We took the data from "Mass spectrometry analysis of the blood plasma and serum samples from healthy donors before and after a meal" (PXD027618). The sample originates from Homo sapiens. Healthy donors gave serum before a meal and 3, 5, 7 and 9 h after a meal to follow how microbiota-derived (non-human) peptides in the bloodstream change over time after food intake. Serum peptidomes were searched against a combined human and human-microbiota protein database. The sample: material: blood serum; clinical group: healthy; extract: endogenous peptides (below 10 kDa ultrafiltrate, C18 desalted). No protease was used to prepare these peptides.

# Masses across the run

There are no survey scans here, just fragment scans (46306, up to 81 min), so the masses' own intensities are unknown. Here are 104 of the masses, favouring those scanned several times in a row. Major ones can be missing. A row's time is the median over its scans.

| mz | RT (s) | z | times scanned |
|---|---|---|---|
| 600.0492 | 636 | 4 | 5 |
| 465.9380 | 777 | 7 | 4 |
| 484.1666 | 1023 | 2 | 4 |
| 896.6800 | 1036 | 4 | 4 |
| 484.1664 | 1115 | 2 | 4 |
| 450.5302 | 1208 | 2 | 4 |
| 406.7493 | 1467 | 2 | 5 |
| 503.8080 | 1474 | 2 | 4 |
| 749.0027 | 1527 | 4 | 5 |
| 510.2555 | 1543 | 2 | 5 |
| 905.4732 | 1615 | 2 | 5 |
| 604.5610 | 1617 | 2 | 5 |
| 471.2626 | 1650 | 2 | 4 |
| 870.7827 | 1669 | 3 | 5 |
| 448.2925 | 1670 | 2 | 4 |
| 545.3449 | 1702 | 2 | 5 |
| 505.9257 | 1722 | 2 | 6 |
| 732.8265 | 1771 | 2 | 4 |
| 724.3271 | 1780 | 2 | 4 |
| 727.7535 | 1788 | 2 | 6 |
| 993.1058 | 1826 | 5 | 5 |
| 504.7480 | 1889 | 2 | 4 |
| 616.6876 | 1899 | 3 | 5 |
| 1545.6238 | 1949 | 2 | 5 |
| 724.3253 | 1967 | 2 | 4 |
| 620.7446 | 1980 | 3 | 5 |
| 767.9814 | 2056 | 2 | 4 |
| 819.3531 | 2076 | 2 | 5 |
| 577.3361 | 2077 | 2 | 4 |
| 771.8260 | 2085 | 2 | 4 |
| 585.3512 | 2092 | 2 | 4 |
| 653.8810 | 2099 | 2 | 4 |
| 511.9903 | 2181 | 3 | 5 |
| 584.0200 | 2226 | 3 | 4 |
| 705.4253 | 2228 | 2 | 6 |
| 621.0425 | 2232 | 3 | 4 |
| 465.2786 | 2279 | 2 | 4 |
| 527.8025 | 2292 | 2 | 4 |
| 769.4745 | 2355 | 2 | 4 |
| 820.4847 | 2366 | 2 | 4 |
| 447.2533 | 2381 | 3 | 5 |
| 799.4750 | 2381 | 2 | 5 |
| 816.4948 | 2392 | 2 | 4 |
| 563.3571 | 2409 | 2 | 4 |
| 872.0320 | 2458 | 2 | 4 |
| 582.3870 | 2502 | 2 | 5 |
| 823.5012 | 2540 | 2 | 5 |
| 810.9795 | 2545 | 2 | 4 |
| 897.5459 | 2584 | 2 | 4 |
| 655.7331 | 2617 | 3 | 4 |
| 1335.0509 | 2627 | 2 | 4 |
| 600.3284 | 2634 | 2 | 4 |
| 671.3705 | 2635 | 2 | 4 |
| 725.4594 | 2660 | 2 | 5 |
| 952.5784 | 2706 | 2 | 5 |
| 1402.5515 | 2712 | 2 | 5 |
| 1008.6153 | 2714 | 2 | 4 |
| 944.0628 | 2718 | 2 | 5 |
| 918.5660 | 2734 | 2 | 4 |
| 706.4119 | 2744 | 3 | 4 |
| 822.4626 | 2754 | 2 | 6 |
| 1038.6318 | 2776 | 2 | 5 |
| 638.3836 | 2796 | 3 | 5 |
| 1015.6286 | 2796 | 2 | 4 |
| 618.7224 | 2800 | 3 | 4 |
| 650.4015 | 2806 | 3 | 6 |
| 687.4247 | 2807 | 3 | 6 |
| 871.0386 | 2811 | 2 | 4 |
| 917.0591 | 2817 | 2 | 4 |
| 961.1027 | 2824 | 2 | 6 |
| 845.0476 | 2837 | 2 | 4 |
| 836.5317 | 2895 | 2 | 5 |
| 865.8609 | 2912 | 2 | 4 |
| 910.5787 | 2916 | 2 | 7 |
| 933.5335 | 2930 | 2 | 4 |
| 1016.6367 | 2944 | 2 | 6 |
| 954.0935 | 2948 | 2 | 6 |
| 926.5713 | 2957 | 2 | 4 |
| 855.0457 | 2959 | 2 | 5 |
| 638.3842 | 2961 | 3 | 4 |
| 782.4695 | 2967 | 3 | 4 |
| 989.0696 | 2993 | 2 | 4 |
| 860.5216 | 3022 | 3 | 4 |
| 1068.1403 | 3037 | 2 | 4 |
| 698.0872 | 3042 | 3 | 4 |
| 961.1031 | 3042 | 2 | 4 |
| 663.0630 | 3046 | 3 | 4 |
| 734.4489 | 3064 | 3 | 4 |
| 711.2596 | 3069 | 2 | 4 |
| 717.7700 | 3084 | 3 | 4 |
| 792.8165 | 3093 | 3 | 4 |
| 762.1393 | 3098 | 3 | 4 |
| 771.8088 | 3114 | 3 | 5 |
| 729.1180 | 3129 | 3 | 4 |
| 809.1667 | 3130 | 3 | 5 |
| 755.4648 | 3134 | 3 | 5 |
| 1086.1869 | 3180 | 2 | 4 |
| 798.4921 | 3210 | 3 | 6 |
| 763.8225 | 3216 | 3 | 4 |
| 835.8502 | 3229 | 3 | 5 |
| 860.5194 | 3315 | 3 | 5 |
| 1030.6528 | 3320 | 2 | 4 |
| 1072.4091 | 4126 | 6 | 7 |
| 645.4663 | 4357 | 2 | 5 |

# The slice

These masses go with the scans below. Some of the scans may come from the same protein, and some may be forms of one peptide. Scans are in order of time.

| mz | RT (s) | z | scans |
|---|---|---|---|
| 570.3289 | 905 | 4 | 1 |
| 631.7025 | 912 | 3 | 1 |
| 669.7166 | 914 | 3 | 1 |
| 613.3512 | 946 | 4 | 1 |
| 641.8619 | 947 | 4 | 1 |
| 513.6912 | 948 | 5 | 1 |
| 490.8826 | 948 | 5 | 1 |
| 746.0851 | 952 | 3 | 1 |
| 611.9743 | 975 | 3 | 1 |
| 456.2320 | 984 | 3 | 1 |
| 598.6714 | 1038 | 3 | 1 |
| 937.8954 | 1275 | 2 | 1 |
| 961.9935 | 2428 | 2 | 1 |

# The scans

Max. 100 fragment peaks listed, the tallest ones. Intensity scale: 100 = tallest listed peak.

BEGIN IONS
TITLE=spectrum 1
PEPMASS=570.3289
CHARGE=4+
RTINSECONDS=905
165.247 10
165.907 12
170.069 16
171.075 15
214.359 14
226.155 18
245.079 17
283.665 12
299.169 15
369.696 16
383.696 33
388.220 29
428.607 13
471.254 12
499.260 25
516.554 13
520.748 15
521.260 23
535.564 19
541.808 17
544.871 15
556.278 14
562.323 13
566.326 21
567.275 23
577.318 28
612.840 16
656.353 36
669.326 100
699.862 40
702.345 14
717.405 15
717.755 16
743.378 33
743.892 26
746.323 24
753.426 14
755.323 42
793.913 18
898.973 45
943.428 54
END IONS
Putative peptide: KPKKPLTSSSAAPQRPISTQR (high)
Protein: Microtubule-associated protein RP/EB family member 1 (MAPRE1, Q15691)
Identified fragments: 226.155 [b2+]; 541.808 [y9++]; 577.318 [y10++]; 612.840 [y11++]; 656.353 [y12++]; 699.862 [y13++]; 717.405 [y20+++]; 743.378 [y14++]; 743.892 [y14++ M+1]; 793.913 [y15++]; 898.973 [y17++]

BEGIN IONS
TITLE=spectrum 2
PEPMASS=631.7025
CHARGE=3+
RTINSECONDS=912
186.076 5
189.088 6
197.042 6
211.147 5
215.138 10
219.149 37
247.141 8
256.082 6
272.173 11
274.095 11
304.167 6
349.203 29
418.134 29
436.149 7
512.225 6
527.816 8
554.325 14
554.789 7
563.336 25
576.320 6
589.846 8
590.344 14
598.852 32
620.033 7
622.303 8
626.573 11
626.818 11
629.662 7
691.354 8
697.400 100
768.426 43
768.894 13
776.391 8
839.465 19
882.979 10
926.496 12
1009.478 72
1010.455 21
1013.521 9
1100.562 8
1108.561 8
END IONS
Putative peptide: KPKKPLTSSSAAPQRPIS (fairly high)
Protein: Microtubule-associated protein RP/EB family member 1 (MAPRE1, Q15691)
Identified fragments: 189.088 [int(TS)]; 211.147 [int(PL)]; 215.138 [int(LT)]; 349.203 [y6++]; 527.816 [b10++]; 554.325 [b11-H2O++]; 563.336 [b11++]; 589.846 [b12-H2O++]; 590.344 [b12-NH3++]; 598.852 [b12++]; 697.400 [y6+]; 768.426 [y7+]; 839.465 [y8+]; 882.979 [y17++]; 926.496 [y9+]; 1013.521 [y10+]; 1100.562 [y11+]

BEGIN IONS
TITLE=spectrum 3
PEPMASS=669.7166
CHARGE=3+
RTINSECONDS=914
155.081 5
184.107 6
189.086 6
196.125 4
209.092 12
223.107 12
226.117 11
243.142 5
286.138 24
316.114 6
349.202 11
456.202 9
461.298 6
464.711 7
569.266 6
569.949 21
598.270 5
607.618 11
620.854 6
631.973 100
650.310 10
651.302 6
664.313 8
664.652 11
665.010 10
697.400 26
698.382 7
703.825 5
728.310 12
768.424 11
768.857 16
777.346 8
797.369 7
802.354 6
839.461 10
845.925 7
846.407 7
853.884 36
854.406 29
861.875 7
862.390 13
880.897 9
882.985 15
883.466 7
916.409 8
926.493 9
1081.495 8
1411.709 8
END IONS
Relative to scan 2, the neutral mass is about 114.04 Da heavier. Shared peaks include scan 2's y6+, y6++, y7+, y8+, y9+ and y17++.
Putative peptide: NKPKKPLTSSSAAPQRPIS (fairly high)
Protein: Microtubule-associated protein RP/EB family member 1 (MAPRE1, Q15691)
Identified fragments: 226.117 [b2-NH3+]; 243.142 [b2+]; 349.202 [y6++]; 697.400 [y6+]; 768.424 [y7+]; 839.461 [y8+]; 882.985 [y17++]; 926.493 [y9+]; 1411.709 [y14+]

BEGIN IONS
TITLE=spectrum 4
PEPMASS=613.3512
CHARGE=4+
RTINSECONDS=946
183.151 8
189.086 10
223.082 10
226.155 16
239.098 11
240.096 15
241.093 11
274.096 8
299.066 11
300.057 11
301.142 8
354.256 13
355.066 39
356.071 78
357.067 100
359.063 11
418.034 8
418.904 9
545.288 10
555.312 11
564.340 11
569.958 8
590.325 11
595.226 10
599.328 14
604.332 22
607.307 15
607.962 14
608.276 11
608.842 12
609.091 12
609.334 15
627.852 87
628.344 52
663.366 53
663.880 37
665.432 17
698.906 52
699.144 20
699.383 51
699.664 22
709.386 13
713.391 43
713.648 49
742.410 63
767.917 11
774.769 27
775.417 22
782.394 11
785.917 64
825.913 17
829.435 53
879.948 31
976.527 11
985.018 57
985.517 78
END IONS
Compared with scan 1, this peptide measures about 172.09 Da heavier. Shared peaks include scan 1's b2+. Shifted by that mass, divided by the ion's charge: that scan's y9++ to 627.852 (y11++ here), y12++ to 742.410 (y14++ here), y13++ to 785.917 (y15++ here), y14++ to 829.435 (y16++ here), y15++ to 879.948 (y17++ here).
Putative peptide: KPKKPLTSSSAAPQRPISTQRTA (high)
Protein: Microtubule-associated protein RP/EB family member 1 (MAPRE1, Q15691)
Identified fragments: 226.155 [b2+]; 354.256 [b3+]; 418.904 [y11+++]; 590.325 [b12-NH3++]; 608.842 [precursor-H2O++++]; 609.091 [precursor-NH3++++]; 609.334 [precursor-NH3++++ M+1]; 627.852 [y11++]; 628.344 [y11++ M+1]; 663.366 [y6+]; 665.432 [int(PKKPLT)]; 698.906 [y13++]; 742.410 [y14++]; 774.769 [y22+++]; 785.917 [y15++]; 829.435 [y16++]; 879.948 [y17++]; 976.527 [y19-NH3++]; 985.018 [y19++]; 985.517 [y19++ M+1]

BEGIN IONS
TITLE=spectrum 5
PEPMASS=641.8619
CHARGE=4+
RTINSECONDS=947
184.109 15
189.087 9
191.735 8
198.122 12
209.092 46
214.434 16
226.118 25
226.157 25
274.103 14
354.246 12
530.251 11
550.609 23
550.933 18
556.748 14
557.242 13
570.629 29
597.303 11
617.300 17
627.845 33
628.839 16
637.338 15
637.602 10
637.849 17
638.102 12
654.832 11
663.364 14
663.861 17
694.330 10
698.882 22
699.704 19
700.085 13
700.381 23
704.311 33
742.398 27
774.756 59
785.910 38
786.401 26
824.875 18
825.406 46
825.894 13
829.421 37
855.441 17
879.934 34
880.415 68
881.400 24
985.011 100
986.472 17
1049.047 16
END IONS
Relative to scan 4, this peptide measures about 114.04 Da heavier. Shared peaks include scan 4's y11++, y14++, y15++, y16++, y17++, y19++ and y22+++.
Putative peptide: NKPKKPLTSSSAAPQRPISTQRTA (fairly high)
Protein: Microtubule-associated protein RP/EB family member 1 (MAPRE1, Q15691)
Identified fragments: 189.087 [int(TS)]; 226.118 [b2-NH3+]; 354.246 [int(KPK)]; 627.845 [y11++]; 637.338 [precursor-H2O++++]; 637.602 [precursor-NH3++++]; 637.849 [precursor-NH3++++ M+1]; 638.102 [precursor-NH3++++ M+2]; 654.832 [y12-NH3++]; 663.364 [y12++]; 663.861 [y12++ M+1]; 698.882 [y13++]; 699.704 [y20+++]; 742.398 [y14++]; 774.756 [y22+++]; 785.910 [y15++]; 786.401 [y15++ M+1]; 829.421 [y16++]; 855.441 [y8-H2O+]; 879.934 [y17++]; 985.011 [y19++]; 1049.047 [y20++]

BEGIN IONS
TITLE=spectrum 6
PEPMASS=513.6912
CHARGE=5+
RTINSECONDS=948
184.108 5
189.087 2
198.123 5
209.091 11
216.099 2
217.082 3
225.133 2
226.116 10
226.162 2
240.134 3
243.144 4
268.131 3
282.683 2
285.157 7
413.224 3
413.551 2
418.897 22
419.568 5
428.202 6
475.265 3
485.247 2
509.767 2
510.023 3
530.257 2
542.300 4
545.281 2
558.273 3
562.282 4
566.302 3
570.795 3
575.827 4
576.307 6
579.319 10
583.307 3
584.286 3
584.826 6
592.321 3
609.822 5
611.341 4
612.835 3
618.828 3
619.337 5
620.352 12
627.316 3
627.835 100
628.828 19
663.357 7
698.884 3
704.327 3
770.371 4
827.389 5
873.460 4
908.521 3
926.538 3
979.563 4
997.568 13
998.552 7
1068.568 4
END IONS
Putative peptide: NKPKKPLTSSSAAPQRPISTQRTA (fairly high)
Protein: Microtubule-associated protein RP/EB family member 1 (MAPRE1, Q15691)
Identified fragments: 189.087 [int(TS)]; 225.133 [b2-H2O+]; 226.116 [b2-NH3+]; 240.134 [int(AAP)]; 243.144 [b2+]; 418.897 [y11+++]; 475.265 [y4+]; 570.795 [y10-NH3++]; 575.827 [b11-H2O++]; 576.307 [y5+]; 579.319 [y10++]; 584.826 [b11++]; 611.341 [b12-H2O++]; 618.828 [y11-H2O++]; 619.337 [y11-NH3++]; 620.352 [b12++]; 627.835 [y11++]; 663.357 [y6+]; 698.884 [y13++]; 873.460 [y8+]

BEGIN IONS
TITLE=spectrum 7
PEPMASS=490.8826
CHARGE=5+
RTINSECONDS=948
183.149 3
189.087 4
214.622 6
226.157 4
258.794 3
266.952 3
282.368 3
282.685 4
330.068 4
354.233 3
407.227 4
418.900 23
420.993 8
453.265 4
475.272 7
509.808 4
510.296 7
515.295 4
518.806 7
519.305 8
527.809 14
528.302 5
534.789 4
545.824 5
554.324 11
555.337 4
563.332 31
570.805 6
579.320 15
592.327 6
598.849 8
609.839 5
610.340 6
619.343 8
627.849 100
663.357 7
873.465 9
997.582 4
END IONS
The same neutral mass as scan 4, at another charge and at about the same time. Recurring here: scan 4's b2+, y6+, y11++ and y11+++.
Putative peptide: KPKKPLTSSSAAPQRPISTQRTA (fairly high)
Protein: Microtubule-associated protein RP/EB family member 1 (MAPRE1, Q15691)
Identified fragments: 189.087 [int(TS)]; 226.157 [b2+]; 418.900 [y11+++]; 475.272 [y4+]; 515.295 [y9++]; 518.806 [b10-H2O++]; 519.305 [b10-NH3++]; 527.809 [b10++]; 528.302 [b10++ M+1]; 554.324 [b11-H2O++]; 563.332 [b11++]; 570.805 [y10-NH3++]; 579.320 [y10++]; 598.849 [b12++]; 619.343 [y11-NH3++]; 627.849 [y11++]; 663.357 [y6+]; 873.465 [y8+]

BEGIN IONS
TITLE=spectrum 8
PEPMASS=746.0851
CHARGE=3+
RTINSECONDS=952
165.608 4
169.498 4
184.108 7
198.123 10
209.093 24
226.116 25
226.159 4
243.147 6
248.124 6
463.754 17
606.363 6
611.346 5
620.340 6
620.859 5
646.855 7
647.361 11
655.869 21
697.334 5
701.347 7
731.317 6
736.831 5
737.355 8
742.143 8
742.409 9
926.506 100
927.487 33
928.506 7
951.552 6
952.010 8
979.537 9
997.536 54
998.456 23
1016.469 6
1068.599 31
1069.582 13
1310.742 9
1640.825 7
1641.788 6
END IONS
Compared with scan 3, this peptide measures about 229.11 Da heavier. The peaks in common include that scan's b2+. Moved by the same mass, divided by the ion's charge: scan 3's y6+ to 926.506 (y8+ here), y6++ to 463.754 (y8++ here), y7+ to 997.536 (y9+ here), y14+ to 1640.825 (y16+ here).
Putative peptide: NKPKKPLTSSSAAPQRPISTQ (fairly high)
Protein: Microtubule-associated protein RP/EB family member 1 (MAPRE1, Q15691)
Identified fragments: 226.116 [b2-NH3+]; 226.159 [int(KP)]; 243.147 [b2+]; 248.124 [y2+]; 463.754 [y8++]; 611.346 [b12-H2O++]; 620.340 [b12++]; 646.855 [b13-H2O++]; 647.361 [b13-NH3++]; 655.869 [b13++]; 926.506 [y8+]; 951.552 [b18++]; 979.537 [y9-H2O+]; 997.536 [y9+]; 1068.599 [y10+]; 1310.742 [b13+]; 1640.825 [y16+]

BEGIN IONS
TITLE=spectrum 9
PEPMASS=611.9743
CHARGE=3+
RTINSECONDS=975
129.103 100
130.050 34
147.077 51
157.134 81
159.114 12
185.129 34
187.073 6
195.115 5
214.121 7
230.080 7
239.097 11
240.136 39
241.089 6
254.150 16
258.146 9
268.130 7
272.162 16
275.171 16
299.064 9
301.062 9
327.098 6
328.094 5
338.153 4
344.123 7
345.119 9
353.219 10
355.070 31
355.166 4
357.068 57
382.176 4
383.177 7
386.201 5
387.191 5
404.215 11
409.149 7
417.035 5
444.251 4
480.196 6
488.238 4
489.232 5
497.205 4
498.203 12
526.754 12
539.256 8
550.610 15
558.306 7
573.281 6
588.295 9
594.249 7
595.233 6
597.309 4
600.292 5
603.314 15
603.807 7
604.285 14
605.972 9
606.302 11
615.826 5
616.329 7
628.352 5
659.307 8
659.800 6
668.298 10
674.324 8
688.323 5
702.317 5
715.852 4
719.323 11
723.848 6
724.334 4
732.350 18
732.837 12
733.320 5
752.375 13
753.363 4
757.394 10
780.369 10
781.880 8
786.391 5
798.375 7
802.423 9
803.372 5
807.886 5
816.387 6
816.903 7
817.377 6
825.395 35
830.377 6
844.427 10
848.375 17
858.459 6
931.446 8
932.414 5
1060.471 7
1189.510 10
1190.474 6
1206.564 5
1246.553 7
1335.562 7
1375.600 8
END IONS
Putative peptide: ALSVKEETKEDAEEKQ (high)
Protein: Ran-specific GTPase-activating protein (RANBP1, P43487)
Identified fragments: 130.050 [y1-NH3+]; 147.077 [y1+]; 157.134 [a2+]; 185.129 [b2+]; 187.073 [int(DA)]; 254.150 [b3-H2O+]; 258.146 [y2-NH3+]; 272.162 [b3+]; 275.171 [y2+]; 353.219 [b4-H2O+]; 386.201 [y3-H2O+]; 387.191 [y3-NH3+]; 404.215 [y3+]; 444.251 [int(SVKE)]; 488.238 [int(KEET)]; 539.256 [y9++]; 558.306 [b10++]; 588.295 [y15+++]; 604.285 [y5+]; 605.972 [precursor-H2O+++]; 606.302 [precursor-NH3+++]; 615.826 [b11++]; 628.352 [b6+]; 659.307 [y11-H2O++]; 659.800 [y11-NH3++]; 668.298 [y11++]; 715.852 [b13++]; 719.323 [y6+]; 723.848 [y12-NH3++]; 732.350 [y12++]; 757.394 [b7+]; 780.369 [b14++]; 781.880 [y13++]; 816.387 [y14-H2O++]; 816.903 [y14-NH3++]; 825.395 [y14++]; 844.427 [b15++]; 848.375 [y7+]; 858.459 [b8+]; 1060.471 [y9-NH3+]; 1189.510 [y10-NH3+]; 1206.564 [y10+]; 1335.562 [y11+]

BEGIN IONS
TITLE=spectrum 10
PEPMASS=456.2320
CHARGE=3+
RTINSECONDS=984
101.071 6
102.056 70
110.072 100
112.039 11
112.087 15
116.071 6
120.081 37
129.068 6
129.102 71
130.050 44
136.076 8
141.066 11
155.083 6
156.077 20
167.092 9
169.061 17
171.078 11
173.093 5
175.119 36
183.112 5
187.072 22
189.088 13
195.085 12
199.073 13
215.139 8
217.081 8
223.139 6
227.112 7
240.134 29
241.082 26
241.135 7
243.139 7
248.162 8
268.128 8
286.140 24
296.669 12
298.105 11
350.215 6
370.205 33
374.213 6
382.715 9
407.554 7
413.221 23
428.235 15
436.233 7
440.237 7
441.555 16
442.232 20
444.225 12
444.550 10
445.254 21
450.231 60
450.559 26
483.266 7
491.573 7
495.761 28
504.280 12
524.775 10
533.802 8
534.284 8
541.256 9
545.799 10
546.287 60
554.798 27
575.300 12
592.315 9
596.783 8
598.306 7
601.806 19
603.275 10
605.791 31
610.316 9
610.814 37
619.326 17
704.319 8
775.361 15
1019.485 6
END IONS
Putative peptide: (+42.01)-SETSRTAFGGRR (high)
Protein: Coagulation factor XIII A chain (F13A1, P00488)
Identified fragments: 102.056 [a1+]; 112.087 [Imm-R-NH3]; 120.081 [Imm-F]; 130.050 [b1+]; 155.083 [int(TA-H2O)]; 171.078 [int(TS-H2O)]; 173.093 [int(TA)]; 175.119 [y1+]; 189.088 [int(TS)]; 223.139 [y4++]; 241.082 [b2-H2O+]; 296.669 [y5++]; 370.205 [y10+++]; 382.715 [y7++]; 413.221 [y11+++]; 428.235 [y4-NH3+]; 445.254 [y4+]; 450.231 [precursor-H2O+++]; 450.559 [precursor-NH3+++]; 495.761 [y9-NH3++]; 504.280 [y9++]; 545.799 [y10-H2O++]; 546.287 [y10-NH3++]; 554.798 [y10++]; 575.300 [y5-NH3+]; 592.315 [y5+]; 596.783 [b11++]; 603.275 [b5+]; 610.316 [y11-H2O++]; 610.814 [y11-NH3++]; 619.326 [y11++]; 704.319 [b6+]; 775.361 [b7+]

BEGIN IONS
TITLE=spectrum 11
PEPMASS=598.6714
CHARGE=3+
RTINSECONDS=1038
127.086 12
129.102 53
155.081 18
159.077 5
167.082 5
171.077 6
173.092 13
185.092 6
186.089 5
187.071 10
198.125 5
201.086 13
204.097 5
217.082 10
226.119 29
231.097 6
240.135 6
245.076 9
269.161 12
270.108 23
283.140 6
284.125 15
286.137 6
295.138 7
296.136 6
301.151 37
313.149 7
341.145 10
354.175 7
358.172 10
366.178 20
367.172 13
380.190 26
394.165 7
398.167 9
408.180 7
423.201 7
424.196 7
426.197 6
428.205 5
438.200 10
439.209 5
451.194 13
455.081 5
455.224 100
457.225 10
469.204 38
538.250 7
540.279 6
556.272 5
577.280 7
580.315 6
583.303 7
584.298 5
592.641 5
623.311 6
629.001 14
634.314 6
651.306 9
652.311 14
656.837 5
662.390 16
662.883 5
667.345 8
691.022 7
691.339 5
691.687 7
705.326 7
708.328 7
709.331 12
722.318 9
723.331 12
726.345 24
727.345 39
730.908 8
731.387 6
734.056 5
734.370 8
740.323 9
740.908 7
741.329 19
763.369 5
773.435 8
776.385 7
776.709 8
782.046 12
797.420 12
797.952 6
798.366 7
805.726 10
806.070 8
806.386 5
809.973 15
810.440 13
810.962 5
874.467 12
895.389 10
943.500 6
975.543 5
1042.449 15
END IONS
Putative peptide: unidentified

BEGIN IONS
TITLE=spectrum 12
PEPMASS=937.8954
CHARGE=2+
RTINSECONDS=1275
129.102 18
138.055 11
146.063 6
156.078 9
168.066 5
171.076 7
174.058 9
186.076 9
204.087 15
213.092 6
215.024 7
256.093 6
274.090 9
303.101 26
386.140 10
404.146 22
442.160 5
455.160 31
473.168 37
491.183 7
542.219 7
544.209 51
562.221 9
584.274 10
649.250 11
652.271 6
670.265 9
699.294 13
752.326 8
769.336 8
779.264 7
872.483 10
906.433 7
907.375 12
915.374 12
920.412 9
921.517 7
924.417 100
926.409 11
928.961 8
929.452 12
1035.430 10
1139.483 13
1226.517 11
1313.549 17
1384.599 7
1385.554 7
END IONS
Putative peptide: (+42.01)-METSASSSQPQDNSQVH (high)
Protein: Transmembrane protein 40 (TMEM40, Q8WWA1)
Identified fragments: 146.063 [a1+]; 156.078 [y1+]; 174.058 [b1+]; 303.101 [b2+]; 386.140 [b3-H2O+]; 404.146 [b3+]; 473.168 [b4-H2O+]; 491.183 [b4+]; 542.219 [int(PQDNS)]; 544.209 [b5-H2O+]; 562.221 [b5+]; 584.274 [y5+]; 649.250 [b6+]; 699.294 [y6+]; 906.433 [y8-H2O+]; 907.375 [y8-NH3+]; 924.417 [y8+]; 1035.430 [y9-NH3+]; 1139.483 [y10+]; 1226.517 [y11+]; 1313.549 [y12+]; 1384.599 [y13+]

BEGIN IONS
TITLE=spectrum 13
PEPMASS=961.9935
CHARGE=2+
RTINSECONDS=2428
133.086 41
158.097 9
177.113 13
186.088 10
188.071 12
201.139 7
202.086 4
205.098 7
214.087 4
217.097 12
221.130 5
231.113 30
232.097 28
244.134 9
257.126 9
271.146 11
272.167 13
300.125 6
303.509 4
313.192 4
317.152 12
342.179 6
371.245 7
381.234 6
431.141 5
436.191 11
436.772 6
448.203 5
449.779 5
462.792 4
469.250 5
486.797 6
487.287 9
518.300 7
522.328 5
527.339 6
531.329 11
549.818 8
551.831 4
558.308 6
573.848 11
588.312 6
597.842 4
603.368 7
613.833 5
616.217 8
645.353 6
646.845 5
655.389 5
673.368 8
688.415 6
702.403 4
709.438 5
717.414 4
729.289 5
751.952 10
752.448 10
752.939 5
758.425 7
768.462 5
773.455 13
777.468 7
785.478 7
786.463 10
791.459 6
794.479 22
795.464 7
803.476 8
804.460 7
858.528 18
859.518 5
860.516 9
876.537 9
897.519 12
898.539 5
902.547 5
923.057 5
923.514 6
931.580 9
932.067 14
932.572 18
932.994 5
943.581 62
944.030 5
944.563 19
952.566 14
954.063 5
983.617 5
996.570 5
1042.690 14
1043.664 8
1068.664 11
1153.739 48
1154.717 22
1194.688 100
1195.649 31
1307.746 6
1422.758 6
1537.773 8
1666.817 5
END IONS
Putative peptide: NAAEDDLPTVELQGVVPR (high)
Protein: Coagulation factor XIII A chain (F13A1, P00488)
Identified fragments: 158.097 [a2+]; 186.088 [b2+]; 257.126 [b3+]; 272.167 [y2+]; 371.245 [y3+]; 431.141 [int(AEDD)]; 527.339 [y5+]; 597.842 [y11++]; 616.217 [b6+]; 645.353 [y12-H2O++]; 655.389 [y6+]; 729.289 [b7+]; 768.462 [y7+]; 897.519 [y8+]; 996.570 [y9+]; 1194.688 [y11+]; 1307.746 [y12+]; 1422.758 [y13+]; 1537.773 [y14+]; 1666.817 [y15+]

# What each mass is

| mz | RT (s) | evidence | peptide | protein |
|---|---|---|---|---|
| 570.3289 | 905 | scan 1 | KPKKPLTSSSAAPQRPISTQR | MAPRE1 |
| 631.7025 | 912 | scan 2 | KPKKPLTSSSAAPQRPIS | MAPRE1 |
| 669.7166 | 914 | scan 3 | NKPKKPLTSSSAAPQRPIS | MAPRE1 |
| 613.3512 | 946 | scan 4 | KPKKPLTSSSAAPQRPISTQRTA | MAPRE1 |
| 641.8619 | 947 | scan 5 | NKPKKPLTSSSAAPQRPISTQRTA | MAPRE1 |
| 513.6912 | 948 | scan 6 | NKPKKPLTSSSAAPQRPISTQRTA | MAPRE1 |
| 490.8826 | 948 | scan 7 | KPKKPLTSSSAAPQRPISTQRTA | MAPRE1 |
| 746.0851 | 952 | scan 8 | NKPKKPLTSSSAAPQRPISTQ | MAPRE1 |
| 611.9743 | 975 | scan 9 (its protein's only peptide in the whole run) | ALSVKEETKEDAEEKQ | RANBP1 (rests on one peptide) |
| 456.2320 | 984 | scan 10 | (+42.01)-SETSRTAFGGRR | F13A1 |
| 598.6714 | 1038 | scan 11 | not assigned | - |
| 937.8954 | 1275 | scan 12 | (+42.01)-METSASSSQPQDNSQVH | TMEM40 |
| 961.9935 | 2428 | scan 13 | NAAEDDLPTVELQGVVPR | F13A1 |

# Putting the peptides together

- Scans 1, 2, 3, 4, 5, 6, 7 and 8: 6 peptides of Microtubule-associated protein RP/EB family member 1 (MAPRE1, Q15691). These scans cover residues 147-170 of its 268 residues.
- Scans 10 and 13: 2 peptides of Coagulation factor XIII A chain (F13A1, P00488). These scans cover residues 2-13 and 21-38 of its 732 residues.